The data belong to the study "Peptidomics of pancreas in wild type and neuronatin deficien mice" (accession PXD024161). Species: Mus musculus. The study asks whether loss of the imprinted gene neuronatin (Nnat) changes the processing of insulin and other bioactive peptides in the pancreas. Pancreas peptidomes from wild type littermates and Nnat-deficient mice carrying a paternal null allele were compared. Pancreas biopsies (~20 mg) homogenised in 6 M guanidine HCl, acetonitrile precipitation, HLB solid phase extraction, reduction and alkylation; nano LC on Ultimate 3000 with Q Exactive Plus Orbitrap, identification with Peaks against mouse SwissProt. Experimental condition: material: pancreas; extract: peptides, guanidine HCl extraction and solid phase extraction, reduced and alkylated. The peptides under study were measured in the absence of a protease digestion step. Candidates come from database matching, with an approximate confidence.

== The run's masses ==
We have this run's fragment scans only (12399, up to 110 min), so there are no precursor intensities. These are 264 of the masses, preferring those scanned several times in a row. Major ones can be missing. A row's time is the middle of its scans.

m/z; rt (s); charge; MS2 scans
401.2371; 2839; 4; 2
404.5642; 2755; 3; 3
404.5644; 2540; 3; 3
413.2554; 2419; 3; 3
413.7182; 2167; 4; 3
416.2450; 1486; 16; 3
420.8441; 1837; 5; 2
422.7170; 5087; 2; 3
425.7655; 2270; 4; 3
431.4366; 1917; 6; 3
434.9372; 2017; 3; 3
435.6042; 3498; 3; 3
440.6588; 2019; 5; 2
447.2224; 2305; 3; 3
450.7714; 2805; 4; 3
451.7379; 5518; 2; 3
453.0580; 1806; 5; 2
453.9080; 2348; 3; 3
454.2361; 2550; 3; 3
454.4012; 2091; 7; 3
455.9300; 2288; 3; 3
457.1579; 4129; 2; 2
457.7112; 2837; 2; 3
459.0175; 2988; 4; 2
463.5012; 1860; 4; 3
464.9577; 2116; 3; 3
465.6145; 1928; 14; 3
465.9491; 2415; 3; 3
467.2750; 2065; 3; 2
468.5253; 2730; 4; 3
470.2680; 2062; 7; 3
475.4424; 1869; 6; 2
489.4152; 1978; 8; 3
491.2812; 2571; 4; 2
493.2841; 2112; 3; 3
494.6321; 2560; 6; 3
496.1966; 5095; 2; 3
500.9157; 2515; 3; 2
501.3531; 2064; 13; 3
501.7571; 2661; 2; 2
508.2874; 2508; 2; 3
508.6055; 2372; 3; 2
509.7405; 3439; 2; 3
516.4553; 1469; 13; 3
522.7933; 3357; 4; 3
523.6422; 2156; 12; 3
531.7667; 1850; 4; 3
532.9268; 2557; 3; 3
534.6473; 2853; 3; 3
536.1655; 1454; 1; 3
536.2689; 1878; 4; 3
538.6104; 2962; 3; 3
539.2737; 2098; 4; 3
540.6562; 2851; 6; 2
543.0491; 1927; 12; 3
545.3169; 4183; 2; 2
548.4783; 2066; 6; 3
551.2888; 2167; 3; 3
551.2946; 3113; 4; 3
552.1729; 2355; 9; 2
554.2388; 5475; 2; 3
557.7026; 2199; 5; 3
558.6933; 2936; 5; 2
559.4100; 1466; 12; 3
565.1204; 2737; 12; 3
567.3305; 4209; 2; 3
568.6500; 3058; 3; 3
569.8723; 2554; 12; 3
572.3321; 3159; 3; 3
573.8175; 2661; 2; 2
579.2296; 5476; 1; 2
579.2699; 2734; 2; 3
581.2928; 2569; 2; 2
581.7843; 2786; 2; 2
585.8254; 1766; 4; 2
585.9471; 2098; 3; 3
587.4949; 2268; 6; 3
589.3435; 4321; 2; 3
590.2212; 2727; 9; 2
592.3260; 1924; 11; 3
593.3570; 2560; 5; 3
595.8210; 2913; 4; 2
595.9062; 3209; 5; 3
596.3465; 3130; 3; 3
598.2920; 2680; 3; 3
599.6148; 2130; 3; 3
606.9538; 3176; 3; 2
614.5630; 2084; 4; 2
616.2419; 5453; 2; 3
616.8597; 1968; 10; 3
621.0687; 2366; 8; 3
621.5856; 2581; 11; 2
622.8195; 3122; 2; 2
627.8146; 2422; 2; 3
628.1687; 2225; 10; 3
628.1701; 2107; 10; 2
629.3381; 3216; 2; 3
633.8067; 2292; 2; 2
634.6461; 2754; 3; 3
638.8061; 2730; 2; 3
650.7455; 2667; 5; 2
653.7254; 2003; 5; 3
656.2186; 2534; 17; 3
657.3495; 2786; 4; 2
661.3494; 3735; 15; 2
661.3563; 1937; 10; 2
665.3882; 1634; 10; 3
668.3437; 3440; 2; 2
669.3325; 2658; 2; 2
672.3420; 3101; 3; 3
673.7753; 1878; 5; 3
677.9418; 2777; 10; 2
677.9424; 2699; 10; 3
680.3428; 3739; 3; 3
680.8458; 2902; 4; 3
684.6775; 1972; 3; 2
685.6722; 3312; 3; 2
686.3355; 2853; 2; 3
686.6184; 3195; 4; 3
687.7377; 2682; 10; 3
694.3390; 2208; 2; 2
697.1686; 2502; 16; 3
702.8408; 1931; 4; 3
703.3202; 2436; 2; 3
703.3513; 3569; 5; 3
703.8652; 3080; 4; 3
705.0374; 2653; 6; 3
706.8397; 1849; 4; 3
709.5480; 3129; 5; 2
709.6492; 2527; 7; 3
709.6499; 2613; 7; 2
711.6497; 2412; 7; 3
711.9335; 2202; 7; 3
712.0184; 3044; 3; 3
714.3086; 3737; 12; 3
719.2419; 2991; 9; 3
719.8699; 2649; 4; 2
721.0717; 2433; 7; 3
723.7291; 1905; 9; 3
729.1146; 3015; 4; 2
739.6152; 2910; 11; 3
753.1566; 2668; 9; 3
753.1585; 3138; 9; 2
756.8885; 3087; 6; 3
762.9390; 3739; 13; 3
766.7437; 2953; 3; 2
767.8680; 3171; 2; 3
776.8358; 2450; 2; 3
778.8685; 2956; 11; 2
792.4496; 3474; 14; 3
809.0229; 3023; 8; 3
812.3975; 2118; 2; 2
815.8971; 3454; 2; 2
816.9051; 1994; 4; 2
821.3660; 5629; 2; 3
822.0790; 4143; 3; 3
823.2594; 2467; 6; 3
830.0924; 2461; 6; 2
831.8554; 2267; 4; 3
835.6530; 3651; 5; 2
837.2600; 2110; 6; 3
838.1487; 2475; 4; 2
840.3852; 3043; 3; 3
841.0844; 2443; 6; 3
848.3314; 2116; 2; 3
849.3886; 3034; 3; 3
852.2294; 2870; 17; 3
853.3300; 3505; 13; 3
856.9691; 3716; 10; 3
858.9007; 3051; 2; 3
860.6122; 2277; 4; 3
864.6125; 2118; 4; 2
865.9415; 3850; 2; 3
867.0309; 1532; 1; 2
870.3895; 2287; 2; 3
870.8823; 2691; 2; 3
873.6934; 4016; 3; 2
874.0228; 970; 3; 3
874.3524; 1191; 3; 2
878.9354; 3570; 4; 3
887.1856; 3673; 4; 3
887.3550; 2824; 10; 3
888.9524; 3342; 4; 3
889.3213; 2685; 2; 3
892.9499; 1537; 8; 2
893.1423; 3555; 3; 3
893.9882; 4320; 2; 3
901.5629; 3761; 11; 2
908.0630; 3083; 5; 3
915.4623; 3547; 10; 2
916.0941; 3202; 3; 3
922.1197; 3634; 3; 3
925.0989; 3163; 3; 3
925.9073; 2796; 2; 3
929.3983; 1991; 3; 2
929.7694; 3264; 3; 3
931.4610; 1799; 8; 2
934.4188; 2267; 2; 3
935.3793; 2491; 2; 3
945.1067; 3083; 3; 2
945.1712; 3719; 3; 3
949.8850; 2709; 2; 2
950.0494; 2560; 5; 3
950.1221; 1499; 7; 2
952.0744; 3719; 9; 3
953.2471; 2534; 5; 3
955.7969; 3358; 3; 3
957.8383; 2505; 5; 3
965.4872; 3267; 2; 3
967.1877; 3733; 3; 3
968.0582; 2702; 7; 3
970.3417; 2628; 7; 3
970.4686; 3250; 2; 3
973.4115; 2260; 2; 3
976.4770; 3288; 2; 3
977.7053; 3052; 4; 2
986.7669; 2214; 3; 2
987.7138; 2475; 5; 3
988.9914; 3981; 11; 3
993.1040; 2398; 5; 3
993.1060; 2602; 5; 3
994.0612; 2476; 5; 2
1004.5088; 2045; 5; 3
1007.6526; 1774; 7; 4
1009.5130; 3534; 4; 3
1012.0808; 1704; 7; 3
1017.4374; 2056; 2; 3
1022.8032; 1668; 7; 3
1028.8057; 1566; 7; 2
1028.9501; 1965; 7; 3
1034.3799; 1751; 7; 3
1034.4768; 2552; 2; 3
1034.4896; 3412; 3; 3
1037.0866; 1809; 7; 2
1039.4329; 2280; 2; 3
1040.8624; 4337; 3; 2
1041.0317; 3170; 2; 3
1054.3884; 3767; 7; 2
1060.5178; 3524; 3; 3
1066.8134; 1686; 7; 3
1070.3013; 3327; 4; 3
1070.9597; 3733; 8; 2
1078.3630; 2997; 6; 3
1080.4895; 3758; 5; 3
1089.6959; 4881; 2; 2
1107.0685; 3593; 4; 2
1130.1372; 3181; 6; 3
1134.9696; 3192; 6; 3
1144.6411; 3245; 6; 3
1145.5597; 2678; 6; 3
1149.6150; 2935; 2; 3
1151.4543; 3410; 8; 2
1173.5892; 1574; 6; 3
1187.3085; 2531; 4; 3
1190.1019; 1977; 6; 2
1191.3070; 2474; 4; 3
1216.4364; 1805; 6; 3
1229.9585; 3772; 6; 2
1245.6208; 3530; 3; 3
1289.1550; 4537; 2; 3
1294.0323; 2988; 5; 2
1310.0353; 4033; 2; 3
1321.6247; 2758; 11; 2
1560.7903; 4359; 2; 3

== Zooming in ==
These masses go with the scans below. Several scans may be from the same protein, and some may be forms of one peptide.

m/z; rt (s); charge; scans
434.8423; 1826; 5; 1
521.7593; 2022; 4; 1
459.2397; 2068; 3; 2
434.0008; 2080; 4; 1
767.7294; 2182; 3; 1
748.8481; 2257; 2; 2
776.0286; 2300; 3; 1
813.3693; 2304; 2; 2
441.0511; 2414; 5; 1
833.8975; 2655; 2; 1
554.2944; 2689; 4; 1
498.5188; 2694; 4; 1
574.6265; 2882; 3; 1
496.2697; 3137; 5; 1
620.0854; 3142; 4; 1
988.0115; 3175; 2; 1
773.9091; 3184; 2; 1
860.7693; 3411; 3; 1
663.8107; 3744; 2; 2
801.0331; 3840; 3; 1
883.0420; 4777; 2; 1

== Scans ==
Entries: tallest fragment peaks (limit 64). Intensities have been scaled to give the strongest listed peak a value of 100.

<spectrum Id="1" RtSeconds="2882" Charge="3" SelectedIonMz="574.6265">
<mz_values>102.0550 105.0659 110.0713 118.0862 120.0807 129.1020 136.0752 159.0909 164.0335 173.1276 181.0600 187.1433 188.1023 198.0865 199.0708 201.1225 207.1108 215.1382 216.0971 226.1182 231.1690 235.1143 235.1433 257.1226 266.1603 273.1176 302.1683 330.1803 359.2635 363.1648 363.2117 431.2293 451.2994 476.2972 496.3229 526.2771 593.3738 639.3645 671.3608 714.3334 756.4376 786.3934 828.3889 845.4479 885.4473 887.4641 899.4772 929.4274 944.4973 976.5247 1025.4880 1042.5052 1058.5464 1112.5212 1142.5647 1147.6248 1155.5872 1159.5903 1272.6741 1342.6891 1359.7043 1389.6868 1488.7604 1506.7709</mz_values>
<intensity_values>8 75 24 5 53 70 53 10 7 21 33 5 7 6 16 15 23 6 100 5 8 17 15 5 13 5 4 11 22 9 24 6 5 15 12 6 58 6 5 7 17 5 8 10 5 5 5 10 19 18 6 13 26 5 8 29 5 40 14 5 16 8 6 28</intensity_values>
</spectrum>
Peaks accounted for: 118.0862: y1, 231.1690: y2, 359.2635: y3, 496.3229: y4, 593.3738: y5, 756.4376: y6, 944.4973: y8, 1058.5464: y9, 1159.5903: y10, 1272.6741: y11, 1359.7043: y12, 1506.7709: y13, 216.0971: b2, 363.1648: b3, 1142.5647: y10-17, 1342.6891: y12-17, 1488.7604: y13-18, 198.0865: b2-18, 199.0708: b2-17, 188.1023: a2, 173.1276: int(SL-28), 187.1433: int(LT-28), 201.1225: int(SL), 215.1382: int(LT), 266.1603: int(HK), 273.1176: int(TNG), 302.1683: int(SLT), 363.2117: int(PHK), 476.2972: int(PHKL), 526.2771: int(YPHK), 110.0713: imm H, 120.0807: imm F, 136.0752: imm Y
Suggested sequence: SQFSLTNGMYPHKLV (confidence 99%)

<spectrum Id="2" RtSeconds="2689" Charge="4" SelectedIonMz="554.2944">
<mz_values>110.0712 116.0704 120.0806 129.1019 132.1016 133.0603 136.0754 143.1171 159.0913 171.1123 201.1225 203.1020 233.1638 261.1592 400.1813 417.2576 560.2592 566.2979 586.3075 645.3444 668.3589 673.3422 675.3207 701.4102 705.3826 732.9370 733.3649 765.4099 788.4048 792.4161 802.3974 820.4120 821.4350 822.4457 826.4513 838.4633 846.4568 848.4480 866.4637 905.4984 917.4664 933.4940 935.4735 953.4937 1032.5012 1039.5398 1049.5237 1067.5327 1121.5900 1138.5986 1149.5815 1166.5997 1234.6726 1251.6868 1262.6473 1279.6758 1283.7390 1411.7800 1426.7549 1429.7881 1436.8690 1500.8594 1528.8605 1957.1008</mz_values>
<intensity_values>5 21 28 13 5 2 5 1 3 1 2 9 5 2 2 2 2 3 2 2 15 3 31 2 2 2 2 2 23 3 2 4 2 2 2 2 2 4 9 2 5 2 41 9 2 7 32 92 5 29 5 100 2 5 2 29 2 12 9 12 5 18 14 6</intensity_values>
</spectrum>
Peaks accounted for: 116.0704: y1, 203.1020: y2, 675.3207: y6, 788.4048: y7, 935.4735: y8, 261.1592: b2, 417.2576: b3, 668.3589: b5, 765.4099: b6, 866.4637: b7, 953.4937: b8, 1067.5327: b9, 1166.5997: b10, 1279.6758: b11, 1426.7549: b12, 917.4664: y8-18, 848.4480: b7-18, 1049.5237: b9-18, 1149.5815: b10-17, 1262.6473: b11-17, 233.1638: a2, 838.4633: a7, 1039.5398: a9, 1251.6868: a11, 143.1171: int(LG-28), 171.1123: int(LG), 400.1813: int(NPTS), 110.0712: imm H, 120.0806: imm F
Suggested sequence: FIRHNPTSNVLFLGRVC(+57.02)SP (confidence 99%)

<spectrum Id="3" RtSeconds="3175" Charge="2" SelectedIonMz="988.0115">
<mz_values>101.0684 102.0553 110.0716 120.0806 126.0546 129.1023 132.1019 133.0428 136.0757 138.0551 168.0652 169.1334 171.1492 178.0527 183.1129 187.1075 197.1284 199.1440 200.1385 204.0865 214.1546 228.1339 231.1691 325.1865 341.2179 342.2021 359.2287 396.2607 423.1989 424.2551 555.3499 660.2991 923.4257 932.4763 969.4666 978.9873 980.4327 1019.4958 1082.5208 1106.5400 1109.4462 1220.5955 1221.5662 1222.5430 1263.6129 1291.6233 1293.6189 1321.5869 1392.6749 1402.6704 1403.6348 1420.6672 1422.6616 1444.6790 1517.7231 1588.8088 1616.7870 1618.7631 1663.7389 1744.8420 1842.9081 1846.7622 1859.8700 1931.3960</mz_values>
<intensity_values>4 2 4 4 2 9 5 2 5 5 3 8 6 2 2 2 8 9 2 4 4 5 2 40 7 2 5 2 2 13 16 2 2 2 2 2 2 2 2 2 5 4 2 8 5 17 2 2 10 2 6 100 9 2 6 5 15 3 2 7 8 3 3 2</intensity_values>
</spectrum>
Peaks accounted for: 132.1019: y1, 231.1691: y2, 359.2287: y3, 555.3499: y5, 199.1440: b2, 932.4763: b8, 1106.5400: b10, 1220.5955: b11, 1291.6233: b12, 1420.6672: b13, 1517.7231: b14, 1616.7870: b15, 1744.8420: b16, 341.2179: y3-18, 342.2021: y3-17, 1402.6704: b13-18, 1403.6348: b13-17, 171.1492: a2, 1392.6749: a13, 169.1334: int(PV-28), 197.1284: int(PV), 200.1385: int(VQ-28), 228.1339: int(VQ), 325.1865: int(PVQ), 424.2551: int(PVQV), 102.0553: imm E, 136.0757: imm Y
Suggested sequence: VVLGEYDRSSNAEPVQVL (confidence 99%)

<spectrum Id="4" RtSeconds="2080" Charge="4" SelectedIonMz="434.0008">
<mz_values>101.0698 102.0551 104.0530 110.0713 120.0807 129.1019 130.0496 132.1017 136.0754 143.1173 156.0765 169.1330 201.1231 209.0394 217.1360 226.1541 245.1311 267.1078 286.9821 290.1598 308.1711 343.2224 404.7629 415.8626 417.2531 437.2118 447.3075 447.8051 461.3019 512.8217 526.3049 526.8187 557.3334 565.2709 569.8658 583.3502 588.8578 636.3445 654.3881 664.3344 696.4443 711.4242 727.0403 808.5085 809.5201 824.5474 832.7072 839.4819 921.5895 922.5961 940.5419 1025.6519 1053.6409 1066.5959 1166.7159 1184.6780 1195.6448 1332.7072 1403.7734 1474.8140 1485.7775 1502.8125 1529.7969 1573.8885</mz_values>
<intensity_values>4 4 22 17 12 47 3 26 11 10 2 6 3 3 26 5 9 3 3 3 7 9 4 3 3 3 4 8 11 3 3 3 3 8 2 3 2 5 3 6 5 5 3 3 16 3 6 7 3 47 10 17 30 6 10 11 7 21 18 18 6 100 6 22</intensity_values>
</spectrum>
Peaks accounted for: 132.1017: y1, 308.1711: b3, 437.2118: b4, 565.2709: b5, 664.3344: b6, 1502.8125: b14, 526.8187: y10-17^2+, 290.1598: b3-18, 1485.7775: b14-17, 143.1173: a2, 636.3445: a6, 1474.8140: a14, 101.0698: imm Q, 102.0551: imm E, 110.0713: imm H
Suggested sequence: GIHEQVQKARLQGGVL (confidence 90%)

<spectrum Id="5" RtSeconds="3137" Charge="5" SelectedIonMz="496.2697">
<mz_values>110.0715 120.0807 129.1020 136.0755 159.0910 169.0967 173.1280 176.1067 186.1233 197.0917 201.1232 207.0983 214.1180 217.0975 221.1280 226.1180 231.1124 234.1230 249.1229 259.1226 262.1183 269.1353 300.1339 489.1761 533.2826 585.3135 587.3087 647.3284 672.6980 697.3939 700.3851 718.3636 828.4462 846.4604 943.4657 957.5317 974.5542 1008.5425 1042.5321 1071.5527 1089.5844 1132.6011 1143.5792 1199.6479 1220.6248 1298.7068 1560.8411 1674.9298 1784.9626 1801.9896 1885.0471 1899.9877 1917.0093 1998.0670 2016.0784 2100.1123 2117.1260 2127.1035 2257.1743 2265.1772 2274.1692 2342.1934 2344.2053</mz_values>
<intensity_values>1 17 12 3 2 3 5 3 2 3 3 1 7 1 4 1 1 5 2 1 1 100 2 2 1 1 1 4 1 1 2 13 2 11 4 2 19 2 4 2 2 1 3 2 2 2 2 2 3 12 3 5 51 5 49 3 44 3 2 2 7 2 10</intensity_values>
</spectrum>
Peaks accounted for: 533.2826: y4, 647.3284: y5, 718.3636: y6, 846.4604: y7, 974.5542: y8, 1089.5844: y9, 1220.6248: y10, 1560.8411: y13, 1801.9896: y15, 1917.0093: y16, 2016.0784: y17, 1008.5425: y17^2+, 672.6980: y17^3+, 2117.1260: y18, 1132.6011: y19^2+, 214.1180: b2, 957.5317: y8-17, 1784.9626: y15-17, 1899.9877: y16-17, 1998.0670: y17-18, 2100.1123: y18-17, 197.0917: b2-17, 186.1233: a2, 173.1280: int(TV-28), 201.1232: int(TV), 221.1280: int(FT-28), 231.1124: int(FT-18), 234.1230: int(NF-28), 249.1229: int(FT), 262.1183: int(NF), 120.0807: imm F
Suggested sequence: VNFTVDQIRAIMDKKANIRNM (confidence 99%)

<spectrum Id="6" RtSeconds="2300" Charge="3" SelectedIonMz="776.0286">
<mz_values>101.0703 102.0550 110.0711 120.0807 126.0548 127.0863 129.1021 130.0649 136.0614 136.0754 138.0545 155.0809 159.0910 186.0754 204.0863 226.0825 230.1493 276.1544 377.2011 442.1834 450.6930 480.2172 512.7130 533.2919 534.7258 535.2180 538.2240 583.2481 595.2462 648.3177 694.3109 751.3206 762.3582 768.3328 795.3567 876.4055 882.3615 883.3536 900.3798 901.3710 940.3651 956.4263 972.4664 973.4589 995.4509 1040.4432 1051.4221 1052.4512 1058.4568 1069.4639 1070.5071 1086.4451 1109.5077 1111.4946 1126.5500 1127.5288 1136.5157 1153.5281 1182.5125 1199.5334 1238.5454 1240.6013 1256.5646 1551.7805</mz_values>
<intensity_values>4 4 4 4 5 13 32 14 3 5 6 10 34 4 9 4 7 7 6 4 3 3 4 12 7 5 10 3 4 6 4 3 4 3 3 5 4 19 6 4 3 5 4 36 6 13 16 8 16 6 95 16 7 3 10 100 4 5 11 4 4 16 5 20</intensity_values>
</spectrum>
Peaks accounted for: no assignments
Suggested sequence: unknown

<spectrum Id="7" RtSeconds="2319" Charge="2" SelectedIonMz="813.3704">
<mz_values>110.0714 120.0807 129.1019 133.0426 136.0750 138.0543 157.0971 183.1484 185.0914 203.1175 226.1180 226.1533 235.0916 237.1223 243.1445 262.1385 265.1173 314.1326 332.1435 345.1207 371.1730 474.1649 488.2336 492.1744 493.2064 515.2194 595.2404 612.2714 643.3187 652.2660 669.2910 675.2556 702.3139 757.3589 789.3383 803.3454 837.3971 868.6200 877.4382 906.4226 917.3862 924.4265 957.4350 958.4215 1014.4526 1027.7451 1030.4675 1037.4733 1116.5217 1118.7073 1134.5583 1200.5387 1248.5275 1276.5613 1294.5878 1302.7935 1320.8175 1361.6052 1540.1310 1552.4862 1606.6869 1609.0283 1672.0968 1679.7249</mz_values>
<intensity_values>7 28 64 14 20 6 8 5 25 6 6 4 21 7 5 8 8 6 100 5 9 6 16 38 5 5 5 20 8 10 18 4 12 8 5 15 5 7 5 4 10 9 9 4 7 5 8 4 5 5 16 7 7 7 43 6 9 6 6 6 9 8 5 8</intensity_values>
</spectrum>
Peaks accounted for: 235.0916: y2, 332.1435: y3, 492.1744: y4, 702.3139: y6, 789.3383: y7, 1248.5275: y11, 1361.6052: y12, 265.1173: b2, 837.3971: b7, 924.4265: b8, 1134.5583: b10, 1294.5878: b11, 314.1326: y3-18, 474.1649: y4-18, 906.4226: b8-18, 1276.5613: b11-18, 237.1223: a2, 157.0971: int(SP-28), 185.0914: int(SP), 243.1445: int(NK), 345.1207: int(C(+57.02)SP), 371.1730: int(PIC(+57.02)), 133.0426: imm C(cam), 136.0750: imm Y
Suggested sequence: YTLNKGC(+57.02)SPIC(+57.02)PSE (confidence 99%)

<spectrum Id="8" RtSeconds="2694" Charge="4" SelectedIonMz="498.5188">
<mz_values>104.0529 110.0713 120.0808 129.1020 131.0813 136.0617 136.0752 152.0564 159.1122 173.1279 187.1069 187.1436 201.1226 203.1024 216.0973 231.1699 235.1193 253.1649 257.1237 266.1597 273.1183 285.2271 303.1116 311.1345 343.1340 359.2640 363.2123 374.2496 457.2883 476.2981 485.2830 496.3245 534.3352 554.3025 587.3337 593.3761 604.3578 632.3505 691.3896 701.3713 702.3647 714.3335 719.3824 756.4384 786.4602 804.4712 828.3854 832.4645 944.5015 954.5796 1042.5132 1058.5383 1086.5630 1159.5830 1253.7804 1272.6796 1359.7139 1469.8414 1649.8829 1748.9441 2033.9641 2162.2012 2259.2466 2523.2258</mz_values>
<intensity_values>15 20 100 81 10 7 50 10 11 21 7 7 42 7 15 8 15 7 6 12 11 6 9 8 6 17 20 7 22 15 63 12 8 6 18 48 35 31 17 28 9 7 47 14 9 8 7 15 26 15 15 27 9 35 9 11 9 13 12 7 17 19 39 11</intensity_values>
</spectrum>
Relative to scan 1, the neutral mass is about 269.19 Da heavier. The peaks in common include that scan's y4, y5, y6, y8, y9, y10, y11 and y12. Shifted by that mass: that scan's b2 to 485.2830 (b4 here), b3 to 632.3505 (b5 here).
Peaks accounted for: 231.1699: y2, 359.2640: y3, 496.3245: y4, 593.3761: y5, 756.4384: y6, 944.5015: y8, 1058.5383: y9, 1159.5830: y10, 1272.6796: y11, 1359.7139: y12, 485.2830: b4, 632.3505: b5, 719.3824: b6, 832.4645: b7, 253.1649: b2-17, 701.3713: b6-18, 1086.5630: b10-18, 457.2883: a4, 604.3578: a5, 691.3896: a6, 804.4712: a7, 173.1279: int(SL-28), 201.1226: int(SL), 216.0973: int(SQ), 235.1193: int(PH), 266.1597: int(HK), 273.1183: int(TNG), 303.1116: int(NGM), 363.2123: int(PHK), 476.2981: int(PHKL), 104.0529: imm M, 110.0713: imm H, 120.0808: imm F, 136.0752: imm Y
Suggested sequence: LRSQFSLTNGMYPHKLV (confidence 99%)

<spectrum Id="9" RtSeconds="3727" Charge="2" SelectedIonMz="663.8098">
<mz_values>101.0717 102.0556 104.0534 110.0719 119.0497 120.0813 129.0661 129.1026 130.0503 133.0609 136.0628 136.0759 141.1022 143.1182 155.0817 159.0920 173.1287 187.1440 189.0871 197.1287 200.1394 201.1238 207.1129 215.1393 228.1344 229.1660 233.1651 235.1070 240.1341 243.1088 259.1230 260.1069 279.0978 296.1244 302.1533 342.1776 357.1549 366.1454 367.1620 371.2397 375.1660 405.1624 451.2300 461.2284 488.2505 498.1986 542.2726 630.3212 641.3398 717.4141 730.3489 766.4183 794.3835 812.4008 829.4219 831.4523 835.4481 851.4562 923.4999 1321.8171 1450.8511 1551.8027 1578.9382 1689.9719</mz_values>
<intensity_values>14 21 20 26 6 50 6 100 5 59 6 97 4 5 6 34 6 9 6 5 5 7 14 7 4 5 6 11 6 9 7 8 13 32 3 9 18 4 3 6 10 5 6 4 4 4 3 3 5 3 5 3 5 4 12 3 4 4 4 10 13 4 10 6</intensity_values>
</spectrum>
Peaks accounted for: 133.0609: y1, 296.1244: y2, 367.1620: y3, 498.1986: y4, 189.0871: b2, 375.1660: b3, 488.2505: b4, 730.3489: b6, 829.4219: b7, 279.0978: y2-17, 357.1549: b3-18, 812.4008: b7-17, 200.1394: int(IN-28), 207.1129: int(AY-28), 228.1344: int(IN), 235.1070: int(AY), 243.1088: int(NQ), 302.1533: int(VMA), 342.1776: int(NQV), 366.1454: int(MAY), 542.2726: int(WINQ), 101.0717: imm Q, 104.0534: imm M, 136.0759: imm Y, 159.0920: imm W
Suggested sequence: STWINQVMAYN (confidence 99%)

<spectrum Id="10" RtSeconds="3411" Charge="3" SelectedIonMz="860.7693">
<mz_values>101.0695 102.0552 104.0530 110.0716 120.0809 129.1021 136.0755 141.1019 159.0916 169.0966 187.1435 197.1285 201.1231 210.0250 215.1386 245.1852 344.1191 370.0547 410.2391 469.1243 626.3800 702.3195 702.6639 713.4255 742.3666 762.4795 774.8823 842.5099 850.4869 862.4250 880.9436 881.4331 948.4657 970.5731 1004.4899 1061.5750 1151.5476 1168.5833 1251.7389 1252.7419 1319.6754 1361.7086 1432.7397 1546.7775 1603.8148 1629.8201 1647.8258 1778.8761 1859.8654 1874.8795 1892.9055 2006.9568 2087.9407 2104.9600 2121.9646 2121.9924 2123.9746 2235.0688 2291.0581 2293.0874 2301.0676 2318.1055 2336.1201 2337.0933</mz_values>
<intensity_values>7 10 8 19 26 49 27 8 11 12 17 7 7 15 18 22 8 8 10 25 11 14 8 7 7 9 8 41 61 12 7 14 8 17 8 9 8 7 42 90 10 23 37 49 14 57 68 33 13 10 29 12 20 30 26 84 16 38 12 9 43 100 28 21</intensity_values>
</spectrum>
Peaks accounted for: 245.1852: y2, 201.1231: b2, 713.4255: b7, 850.4869: b8, 1061.5750: b10, 1361.7086: b12, 1432.7397: b13, 1546.7775: b14, 1647.8258: b15, 1778.8761: b16, 1892.9055: b17, 2006.9568: b18, 2121.9924: b19, 2235.0688: b20, 2336.1201: b21, 1629.8201: b15-18, 880.9436: b16-18^2+, 881.4331: b16-17^2+, 1874.8795: b17-18, 2104.9600: b19-17, 2318.1055: b21-18, 187.1435: int(IT-28), 197.1285: int(IT-18), 215.1386: int(IT), 344.1191: int(NND), 104.0530: imm M, 110.0716: imm H, 159.0916: imm W
Suggested sequence: SIARAITHPNWNANTMNNDLTLL (confidence 99%)

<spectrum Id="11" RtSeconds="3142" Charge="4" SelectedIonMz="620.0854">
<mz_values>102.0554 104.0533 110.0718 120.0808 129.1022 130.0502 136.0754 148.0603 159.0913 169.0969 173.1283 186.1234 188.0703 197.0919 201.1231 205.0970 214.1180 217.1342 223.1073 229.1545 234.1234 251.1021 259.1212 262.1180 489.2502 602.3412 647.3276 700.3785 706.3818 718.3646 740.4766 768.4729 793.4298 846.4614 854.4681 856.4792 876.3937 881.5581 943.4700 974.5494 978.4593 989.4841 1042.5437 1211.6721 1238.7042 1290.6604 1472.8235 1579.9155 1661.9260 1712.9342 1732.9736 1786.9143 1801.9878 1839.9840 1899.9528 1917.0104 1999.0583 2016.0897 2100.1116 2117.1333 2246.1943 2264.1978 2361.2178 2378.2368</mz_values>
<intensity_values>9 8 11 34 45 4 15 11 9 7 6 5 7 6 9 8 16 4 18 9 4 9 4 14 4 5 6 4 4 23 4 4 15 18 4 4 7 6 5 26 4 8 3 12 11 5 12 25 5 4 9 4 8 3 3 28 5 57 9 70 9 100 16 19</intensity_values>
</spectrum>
The same neutral mass as scan 5, at another charge and at about the same time. Recurring here: that scan's y5, y6, y7, y8, y15, y16, y17 and y18.
Peaks accounted for: 647.3276: y5, 718.3646: y6, 846.4614: y7, 974.5494: y8, 1801.9878: y15, 1917.0104: y16, 2016.0897: y17, 2117.1333: y18, 706.3818: y18^3+, 2264.1978: y19, 2378.2368: y20, 214.1180: b2, 1999.0583: y17-17, 2100.1116: y18-17, 2246.1943: y19-18, 2361.2178: y20-17, 197.0919: b2-17, 186.1234: a2, 173.1283: int(TV-28), 201.1231: int(TV), 234.1234: int(NF-28), 262.1180: int(NF), 104.0533: imm M, 120.0808: imm F
Suggested sequence: VNFTVDQIRAIMDKKANIRNM (confidence 99%)

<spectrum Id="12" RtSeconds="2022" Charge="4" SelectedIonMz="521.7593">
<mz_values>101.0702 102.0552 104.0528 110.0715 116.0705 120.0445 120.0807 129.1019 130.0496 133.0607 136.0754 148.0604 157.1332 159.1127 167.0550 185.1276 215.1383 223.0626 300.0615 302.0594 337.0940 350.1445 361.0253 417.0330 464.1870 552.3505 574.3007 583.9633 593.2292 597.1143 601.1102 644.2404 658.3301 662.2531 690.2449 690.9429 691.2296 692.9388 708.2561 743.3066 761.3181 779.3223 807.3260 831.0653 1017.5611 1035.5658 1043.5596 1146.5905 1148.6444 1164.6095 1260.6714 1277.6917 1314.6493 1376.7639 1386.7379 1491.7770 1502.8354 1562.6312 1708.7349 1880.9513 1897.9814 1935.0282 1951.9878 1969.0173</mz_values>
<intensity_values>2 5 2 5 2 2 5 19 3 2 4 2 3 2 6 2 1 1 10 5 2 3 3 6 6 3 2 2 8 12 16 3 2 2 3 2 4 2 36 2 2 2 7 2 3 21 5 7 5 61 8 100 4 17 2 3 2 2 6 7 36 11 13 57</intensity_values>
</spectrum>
Peaks accounted for: 148.0604: y1, 1035.5658: y8, 1164.6095: y9, 1277.6917: y10, 1376.7639: y11, 1491.7770: y12, 658.3301: y16^3+, 350.1445: b3, 464.1870: b4, 593.2292: b5, 708.2561: b6, 807.3260: b7, 130.0496: y1-18, 1017.5611: y8-18, 1146.5905: y9-18, 1260.6714: y10-17, 690.2449: b6-18, 691.2296: b6-17, 101.0702: imm Q, 102.0552: imm E, 110.0715: imm H, 136.0754: imm Y
Suggested sequence: (-17.03)-QTHNEDVLEYKRRNGLE (confidence 99%)

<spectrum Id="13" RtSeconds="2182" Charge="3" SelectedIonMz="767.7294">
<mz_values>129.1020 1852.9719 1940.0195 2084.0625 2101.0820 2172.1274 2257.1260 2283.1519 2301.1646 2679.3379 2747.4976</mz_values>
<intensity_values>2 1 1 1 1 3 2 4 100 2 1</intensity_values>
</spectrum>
Peaks accounted for: 2101.0820: y20, 2172.1274: y21, 1852.9719: y17-17, 1940.0195: y18-17, 2084.0625: y20-17, 2301.1646: precursor
Suggested sequence: (+42.01)-SAGSSC(+57.02)SQTPSRAIPTRRVALG (confidence 60%)

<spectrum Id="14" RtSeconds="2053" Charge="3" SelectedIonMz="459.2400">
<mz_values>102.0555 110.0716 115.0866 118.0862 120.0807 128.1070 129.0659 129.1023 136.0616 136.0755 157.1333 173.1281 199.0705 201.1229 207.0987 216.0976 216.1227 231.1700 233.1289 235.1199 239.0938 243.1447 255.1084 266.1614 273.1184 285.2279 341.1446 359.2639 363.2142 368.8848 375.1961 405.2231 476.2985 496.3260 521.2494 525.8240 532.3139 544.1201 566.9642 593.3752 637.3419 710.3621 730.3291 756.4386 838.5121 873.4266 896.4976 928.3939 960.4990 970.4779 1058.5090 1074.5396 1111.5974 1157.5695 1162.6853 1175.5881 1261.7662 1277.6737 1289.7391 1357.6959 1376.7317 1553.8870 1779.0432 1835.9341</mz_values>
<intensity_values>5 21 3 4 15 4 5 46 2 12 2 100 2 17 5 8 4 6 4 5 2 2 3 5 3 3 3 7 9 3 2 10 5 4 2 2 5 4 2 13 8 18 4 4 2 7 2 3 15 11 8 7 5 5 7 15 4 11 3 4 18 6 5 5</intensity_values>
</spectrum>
Against scan 1, this peptide measures about 346.16 Da lighter. Shared peaks include scan 1's y1, y2, y3, y4, y5 and y6.
Peaks accounted for: 118.0862: y1, 231.1700: y2, 359.2639: y3, 496.3260: y4, 593.3752: y5, 756.4386: y6, 960.4990: y8, 1074.5396: y9, 1175.5881: y10, 201.1229: b2, 896.4976: y8-64, 1157.5695: y10-18, 173.1281: a2, 216.0976: int(TN), 235.1199: int(PH), 255.1084: int(TNG-18), 266.1614: int(HK), 273.1184: int(TNG), 363.2142: int(PHK), 476.2985: int(PHKL), 110.0716: imm H, 136.0755: imm Y
Suggested sequence: SLTNGM(+15.99)YPHKLV (confidence 99%)

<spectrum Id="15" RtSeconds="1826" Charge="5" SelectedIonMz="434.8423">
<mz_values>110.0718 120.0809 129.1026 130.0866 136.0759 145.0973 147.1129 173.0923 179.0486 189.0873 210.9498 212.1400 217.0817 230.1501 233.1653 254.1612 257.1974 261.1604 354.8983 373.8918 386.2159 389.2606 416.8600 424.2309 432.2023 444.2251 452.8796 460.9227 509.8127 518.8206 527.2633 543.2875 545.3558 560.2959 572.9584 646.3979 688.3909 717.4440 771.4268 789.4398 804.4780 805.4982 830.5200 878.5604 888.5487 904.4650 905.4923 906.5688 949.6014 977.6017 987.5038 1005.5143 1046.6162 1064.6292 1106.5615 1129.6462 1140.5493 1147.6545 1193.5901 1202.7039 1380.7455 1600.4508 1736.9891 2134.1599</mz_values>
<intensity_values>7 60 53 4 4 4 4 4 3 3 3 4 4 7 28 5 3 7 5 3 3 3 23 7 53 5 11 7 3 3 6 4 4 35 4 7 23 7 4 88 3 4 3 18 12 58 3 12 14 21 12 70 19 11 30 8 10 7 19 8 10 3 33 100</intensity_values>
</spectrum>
Peaks accounted for: 179.0486: y1, 432.2023: y3, 560.2959: y4, 688.3909: y5, 789.4398: y6, 904.4650: y7, 1005.5143: y8, 1106.5615: y9, 1193.5901: y10, 261.1604: b2, 389.2606: b3, 545.3558: b4, 805.4982: b6, 906.5688: b7, 977.6017: b8, 1064.6292: b9, 771.4268: y6-18, 386.2159: y6-18^2+, 444.2251: y7-17^2+, 987.5038: y8-18, 888.5487: b7-18, 1046.6162: b9-18, 1147.6545: b10-18, 233.1653: a2, 878.5604: a7, 949.6014: a8, 145.0973: int(TA-28), 173.0923: int(TA), 189.0873: int(ST), 212.1400: int(TK-18), 217.0817: int(TD), 230.1501: int(TK), 254.1612: int(PR), 257.1974: int(KK), 120.0809: imm F
Suggested sequence: FLKRLFTASTTDTKKPRC(+57.02) (confidence 99%)

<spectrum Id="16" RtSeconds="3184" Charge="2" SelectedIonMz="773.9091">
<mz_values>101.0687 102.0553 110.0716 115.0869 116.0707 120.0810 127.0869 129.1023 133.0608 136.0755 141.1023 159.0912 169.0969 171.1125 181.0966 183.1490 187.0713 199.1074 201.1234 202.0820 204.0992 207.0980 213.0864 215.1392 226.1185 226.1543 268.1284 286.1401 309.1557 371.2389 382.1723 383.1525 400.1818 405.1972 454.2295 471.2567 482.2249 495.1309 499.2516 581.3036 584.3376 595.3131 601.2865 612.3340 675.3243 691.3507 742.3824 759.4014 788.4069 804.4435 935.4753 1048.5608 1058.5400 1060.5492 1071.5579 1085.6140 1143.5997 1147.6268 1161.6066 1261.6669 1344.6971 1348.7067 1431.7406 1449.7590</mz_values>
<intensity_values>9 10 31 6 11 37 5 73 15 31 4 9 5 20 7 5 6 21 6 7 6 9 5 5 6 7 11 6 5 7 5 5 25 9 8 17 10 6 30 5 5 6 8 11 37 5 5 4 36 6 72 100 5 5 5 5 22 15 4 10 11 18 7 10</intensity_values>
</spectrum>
Relative to scan 2, this peptide measures about 667.34 Da lighter. The peaks in common include scan 2's y1, y6, y7 and y8. Moved by the same mass: scan 2's b8 to 286.1401 (b3 here), b9 to 400.1818 (b4 here), b10 to 499.2516 (b5 here), b11 to 612.3340 (b6 here), b12 to 759.4014 (b7 here).
Peaks accounted for: 116.0707: y1, 675.3243: y6, 788.4069: y7, 935.4753: y8, 1048.5608: y9, 1147.6268: y10, 1261.6669: y11, 1348.7067: y12, 1449.7590: y13, 199.1074: b2, 286.1401: b3, 400.1818: b4, 499.2516: b5, 612.3340: b6, 759.4014: b7, 1085.6140: b10, 1344.6971: b12, 1431.7406: b13, 181.0966: b2-18, 268.1284: b3-18, 382.1723: b4-18, 383.1525: b4-17, 482.2249: b5-17, 595.3131: b6-17, 742.3824: b7-17, 171.1125: a2, 471.2567: a5, 584.3376: a6, 202.0820: int(SN), 120.0810: imm F
Suggested sequence: PTSNVLFLGRVC(+57.02)SP (confidence 99%)

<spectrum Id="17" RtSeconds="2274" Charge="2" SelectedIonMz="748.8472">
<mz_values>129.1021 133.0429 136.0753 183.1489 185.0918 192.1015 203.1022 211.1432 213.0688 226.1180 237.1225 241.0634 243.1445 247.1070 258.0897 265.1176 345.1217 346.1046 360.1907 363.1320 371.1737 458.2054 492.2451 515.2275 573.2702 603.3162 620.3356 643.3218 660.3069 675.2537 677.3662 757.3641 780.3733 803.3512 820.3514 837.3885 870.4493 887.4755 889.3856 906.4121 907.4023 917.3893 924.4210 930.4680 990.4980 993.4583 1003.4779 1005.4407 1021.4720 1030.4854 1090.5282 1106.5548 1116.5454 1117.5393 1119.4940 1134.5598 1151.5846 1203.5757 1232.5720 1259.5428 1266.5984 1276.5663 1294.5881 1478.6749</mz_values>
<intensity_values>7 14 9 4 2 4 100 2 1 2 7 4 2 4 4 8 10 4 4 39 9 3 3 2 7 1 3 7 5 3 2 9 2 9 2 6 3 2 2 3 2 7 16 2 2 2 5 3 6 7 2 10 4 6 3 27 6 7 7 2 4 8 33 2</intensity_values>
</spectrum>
Compared with scan 7, the neutral mass is about 129.05 Da lighter. The peaks in common include scan 7's b2, b7, b8, b10 and b11. Moved by the same mass: that scan's y3 to 203.1022 (y2 here), y4 to 363.1320 (y3 here), y6 to 573.2702 (y5 here), y7 to 660.3069 (y6 here), y11 to 1119.4940 (y10 here).
Peaks accounted for: 203.1022: y2, 363.1320: y3, 573.2702: y5, 660.3069: y6, 1005.4407: y9, 1119.4940: y10, 1232.5720: y11, 265.1176: b2, 492.2451: b4, 620.3356: b5, 677.3662: b6, 837.3885: b7, 924.4210: b8, 1021.4720: b9, 1134.5598: b10, 1294.5881: b11, 185.0918: y2-18, 345.1217: y3-18, 458.2054: y4-18, 247.1070: b2-18, 360.1907: b3-18, 603.3162: b5-17, 906.4121: b8-18, 907.4023: b8-17, 1003.4779: b9-18, 1116.5454: b10-18, 1117.5393: b10-17, 1276.5663: b11-18, 237.1225: a2, 1266.5984: a11, 183.1489: int(PI-28), 211.1432: int(PI), 243.1445: int(NK), 258.0897: int(C(+57.02)P), 371.1737: int(PIC(+57.02)), 133.0429: imm C(cam), 136.0753: imm Y
Suggested sequence: YTLNKGC(+57.02)SPIC(+57.02)PS (confidence 99%)

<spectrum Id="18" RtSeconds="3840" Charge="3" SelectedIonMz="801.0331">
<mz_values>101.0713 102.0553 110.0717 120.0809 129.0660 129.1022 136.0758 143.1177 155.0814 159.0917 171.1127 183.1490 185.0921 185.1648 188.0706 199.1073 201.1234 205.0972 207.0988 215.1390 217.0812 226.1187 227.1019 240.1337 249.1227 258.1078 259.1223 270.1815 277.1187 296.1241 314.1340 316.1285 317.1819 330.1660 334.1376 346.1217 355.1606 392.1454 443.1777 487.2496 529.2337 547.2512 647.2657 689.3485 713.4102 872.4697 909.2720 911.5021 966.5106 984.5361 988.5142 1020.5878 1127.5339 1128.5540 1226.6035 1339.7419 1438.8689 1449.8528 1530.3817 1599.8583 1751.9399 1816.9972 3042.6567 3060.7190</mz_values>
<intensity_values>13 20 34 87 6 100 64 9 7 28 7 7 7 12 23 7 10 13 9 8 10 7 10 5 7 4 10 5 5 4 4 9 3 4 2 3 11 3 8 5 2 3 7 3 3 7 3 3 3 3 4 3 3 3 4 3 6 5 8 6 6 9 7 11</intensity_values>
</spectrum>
Peaks accounted for: 205.0972: y1, 334.1376: y2, 647.2657: y5, 217.0812: b2, 330.1660: b3, 1127.5339: b10, 1226.6035: b11, 316.1285: y2-18, 296.1241: int(SPE-18), 314.1340: int(SPE), 346.1217: int(SEE), 355.1606: int(PEQ), 443.1777: int(PSEE), 101.0713: imm Q, 102.0553: imm E, 110.0717: imm H, 120.0809: imm F, 159.0917: imm W
Suggested sequence: TDILAVHDFDVSSPEQPSEEW (confidence 90%)

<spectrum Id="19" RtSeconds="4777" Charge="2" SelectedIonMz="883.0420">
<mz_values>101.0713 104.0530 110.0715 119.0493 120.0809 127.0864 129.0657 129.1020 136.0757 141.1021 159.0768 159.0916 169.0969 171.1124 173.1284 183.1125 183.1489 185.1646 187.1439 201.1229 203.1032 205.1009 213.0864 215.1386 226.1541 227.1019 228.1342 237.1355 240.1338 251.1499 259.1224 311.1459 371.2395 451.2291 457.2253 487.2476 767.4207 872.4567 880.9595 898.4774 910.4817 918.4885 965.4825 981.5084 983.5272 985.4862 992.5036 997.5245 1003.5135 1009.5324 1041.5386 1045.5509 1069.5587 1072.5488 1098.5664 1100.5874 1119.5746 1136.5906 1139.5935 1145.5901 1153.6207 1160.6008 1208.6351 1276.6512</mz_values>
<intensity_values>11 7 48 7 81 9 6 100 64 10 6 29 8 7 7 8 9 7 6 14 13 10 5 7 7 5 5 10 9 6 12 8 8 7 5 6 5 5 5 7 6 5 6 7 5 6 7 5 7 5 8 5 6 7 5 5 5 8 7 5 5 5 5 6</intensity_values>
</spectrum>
Peaks accounted for: no assignments
Suggested sequence: none found

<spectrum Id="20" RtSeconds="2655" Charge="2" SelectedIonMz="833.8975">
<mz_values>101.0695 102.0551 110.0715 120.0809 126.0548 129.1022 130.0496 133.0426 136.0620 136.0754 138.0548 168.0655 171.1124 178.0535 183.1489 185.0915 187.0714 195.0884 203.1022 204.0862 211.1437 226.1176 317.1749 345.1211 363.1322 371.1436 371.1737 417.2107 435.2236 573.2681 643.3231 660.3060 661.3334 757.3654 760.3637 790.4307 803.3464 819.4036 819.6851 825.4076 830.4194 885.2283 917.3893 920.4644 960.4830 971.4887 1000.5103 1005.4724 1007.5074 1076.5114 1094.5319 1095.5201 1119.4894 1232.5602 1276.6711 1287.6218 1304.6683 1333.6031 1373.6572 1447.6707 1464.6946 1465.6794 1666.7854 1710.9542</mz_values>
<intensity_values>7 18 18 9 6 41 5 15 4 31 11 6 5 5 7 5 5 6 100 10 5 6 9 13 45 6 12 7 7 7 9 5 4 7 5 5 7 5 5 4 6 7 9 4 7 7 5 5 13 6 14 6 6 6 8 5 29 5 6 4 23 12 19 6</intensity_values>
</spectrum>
Compared with scan 17, this peptide measures about 170.10 Da heavier. The peaks in common include scan 17's y2, y3, y5, y6, y10 and y11. Shifted by that mass: that scan's b2 to 435.2236 (b4 here), b5 to 790.4307 (b7 here), b7 to 1007.5074 (b9 here), b8 to 1094.5319 (b10 here), b10 to 1304.6683 (b12 here).
Peaks accounted for: 203.1022: y2, 363.1322: y3, 573.2681: y5, 660.3060: y6, 1119.4894: y10, 1232.5602: y11, 1333.6031: y12, 171.1124: b2, 435.2236: b4, 790.4307: b7, 1007.5074: b9, 1094.5319: b10, 1304.6683: b12, 1464.6946: b13, 185.0915: y2-18, 345.1211: y3-18, 417.2107: b4-18, 1076.5114: b10-18, 1287.6218: b12-17, 1447.6707: b13-17, 1276.6711: a12, 1666.7854: precursor, 183.1489: int(PI-28), 211.1437: int(PI), 371.1737: int(PIC(+57.02)), 133.0426: imm C(cam), 136.0754: imm Y
Suggested sequence: LGYTLNKGC(+57.02)SPIC(+57.02)PS (confidence 99%)

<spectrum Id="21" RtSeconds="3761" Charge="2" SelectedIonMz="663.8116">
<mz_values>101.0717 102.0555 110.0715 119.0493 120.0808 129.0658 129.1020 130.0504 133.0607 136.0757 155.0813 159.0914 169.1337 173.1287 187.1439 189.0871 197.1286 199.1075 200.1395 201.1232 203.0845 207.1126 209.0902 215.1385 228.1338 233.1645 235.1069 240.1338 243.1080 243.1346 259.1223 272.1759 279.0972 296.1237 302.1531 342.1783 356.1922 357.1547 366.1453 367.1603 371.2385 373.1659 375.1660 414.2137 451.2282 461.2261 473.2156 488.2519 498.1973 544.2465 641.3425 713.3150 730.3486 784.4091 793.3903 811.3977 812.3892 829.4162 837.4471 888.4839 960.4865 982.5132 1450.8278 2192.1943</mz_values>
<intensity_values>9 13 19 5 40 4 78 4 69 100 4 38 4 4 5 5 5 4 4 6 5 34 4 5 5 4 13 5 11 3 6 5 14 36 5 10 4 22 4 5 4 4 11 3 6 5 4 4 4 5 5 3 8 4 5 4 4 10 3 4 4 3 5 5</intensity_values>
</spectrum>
Same precursor as scan 9. Recurring here: that scan's b3, b4, b6, b7, y1, y2, y3 and y4.
Peaks accounted for: 133.0607: y1, 296.1237: y2, 367.1603: y3, 498.1973: y4, 189.0871: b2, 375.1660: b3, 488.2519: b4, 730.3486: b6, 829.4162: b7, 279.0972: y2-17, 357.1547: b3-18, 713.3150: b6-17, 811.3977: b7-18, 812.3892: b7-17, 200.1395: int(IN-28), 203.0845: int(MA), 207.1126: int(AY-28), 228.1338: int(IN), 235.1069: int(AY), 243.1080: int(NQ), 302.1531: int(VMA), 342.1783: int(NQV), 356.1922: int(INQ), 366.1453: int(MAY), 414.2137: int(WIN), 473.2156: int(NQVM), 101.0717: imm Q, 136.0757: imm Y, 159.0914: imm W
Suggested sequence: STWINQVMAYN (confidence 99%)

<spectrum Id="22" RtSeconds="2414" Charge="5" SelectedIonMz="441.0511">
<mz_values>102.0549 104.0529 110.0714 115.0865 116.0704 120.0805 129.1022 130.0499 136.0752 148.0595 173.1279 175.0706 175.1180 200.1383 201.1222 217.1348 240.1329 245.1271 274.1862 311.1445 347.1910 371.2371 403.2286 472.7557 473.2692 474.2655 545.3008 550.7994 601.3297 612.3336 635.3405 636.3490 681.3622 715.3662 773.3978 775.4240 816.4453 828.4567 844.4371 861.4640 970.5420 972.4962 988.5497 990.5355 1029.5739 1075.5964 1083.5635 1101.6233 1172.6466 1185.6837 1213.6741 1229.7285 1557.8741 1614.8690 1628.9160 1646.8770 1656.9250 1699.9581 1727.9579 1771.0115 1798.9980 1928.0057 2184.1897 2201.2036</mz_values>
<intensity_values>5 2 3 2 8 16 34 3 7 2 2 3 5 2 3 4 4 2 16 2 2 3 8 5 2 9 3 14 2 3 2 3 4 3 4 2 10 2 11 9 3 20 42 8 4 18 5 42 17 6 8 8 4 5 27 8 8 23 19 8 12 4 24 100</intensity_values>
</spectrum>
Peaks accounted for: 175.1180: y1, 274.1862: y2, 403.2286: y3, 474.2655: y4, 545.3008: y5, 988.5497: y9, 1101.6233: y10, 1229.7285: y11, 773.3978: b6, 844.4371: b7, 972.4962: b8, 550.7994: b9^2+, 1213.6741: b10, 1656.9250: b14, 1727.9579: b15, 1798.9980: b16, 970.5420: y9-18, 1628.9160: y15-18, 1083.5635: b9-17, 816.4453: a7, 1185.6837: a10, 1699.9581: a15, 1771.0115: a16, 2201.2036: precursor, 173.1279: int(IS-28), 201.1222: int(IS), 102.0549: imm E, 120.0805: imm F
Suggested sequence: (+42.01)-AERRAFAQKISRTVAAEVR (confidence 99%)

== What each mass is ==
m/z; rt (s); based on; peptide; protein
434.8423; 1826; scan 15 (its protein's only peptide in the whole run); FLKRLFTASTTDTKKPRC(+57.02); Tmed6 (rests on one peptide)
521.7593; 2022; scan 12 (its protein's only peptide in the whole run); (-17.03)-QTHNEDVLEYKRRNGLE; Ndufc1 (rests on one peptide)
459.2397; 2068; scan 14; SLTNGM(+15.99)YPHKLV; Rpl6
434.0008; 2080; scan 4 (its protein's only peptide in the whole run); GIHEQVQKARLQGGVL; Acp2 (rests on one peptide)
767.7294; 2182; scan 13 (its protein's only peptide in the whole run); (+42.01)-SAGSSC(+57.02)SQTPSRAIPTRRVALG (uncertain); Eif4ebp1, if the peptide is right (rests on one peptide)
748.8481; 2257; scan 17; YTLNKGC(+57.02)SPIC(+57.02)PS; Ly6e
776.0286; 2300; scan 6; unknown; -
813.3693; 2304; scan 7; YTLNKGC(+57.02)SPIC(+57.02)PSE; Ly6e
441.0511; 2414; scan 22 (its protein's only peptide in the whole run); (+42.01)-AERRAFAQKISRTVAAEVR; Dock7 (rests on one peptide)
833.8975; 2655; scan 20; LGYTLNKGC(+57.02)SPIC(+57.02)PS; Ly6e
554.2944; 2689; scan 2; FIRHNPTSNVLFLGRVC(+57.02)SP; Serpinb1a
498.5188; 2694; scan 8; LRSQFSLTNGMYPHKLV; Rpl6
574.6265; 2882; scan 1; SQFSLTNGMYPHKLV; Rpl6
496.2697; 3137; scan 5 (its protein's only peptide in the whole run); VNFTVDQIRAIMDKKANIRNM; Eef2 (rests on one peptide)
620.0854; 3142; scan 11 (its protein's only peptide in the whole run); VNFTVDQIRAIMDKKANIRNM; Eef2 (rests on one peptide)
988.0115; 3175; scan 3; VVLGEYDRSSNAEPVQVL; Ctrl
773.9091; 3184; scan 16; PTSNVLFLGRVC(+57.02)SP; Serpinb1a
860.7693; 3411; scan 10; SIARAITHPNWNANTMNNDLTLL; Ctrl
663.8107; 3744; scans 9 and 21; STWINQVMAYN; Ctrl
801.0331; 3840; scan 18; TDILAVHDFDVSSPEQPSEEW; Niban1
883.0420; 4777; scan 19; unknown; -

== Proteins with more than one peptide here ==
- Scans 1, 8 and 14: 3 peptides of Large ribosomal subunit protein eL6 (Rpl6, P47911). These scans cover residues 279-295 of its 296 residues.
- Scans 2 and 16: 2 peptides of Leukocyte elastase inhibitor A (Serpinb1a, Q9D154). These scans cover residues 361-379 of its 379 residues.
- Scans 3, 9, 10 and 21: 3 peptides of Chymopasin (Ctrl, Q9ER05). These scans cover residues 85-125 and 254-264 of its 264 residues.
- Scans 7, 17 and 20: 3 peptides of Lymphocyte antigen 6E (Ly6e, Q64253). These scans cover residues 68-83 of its 136 residues.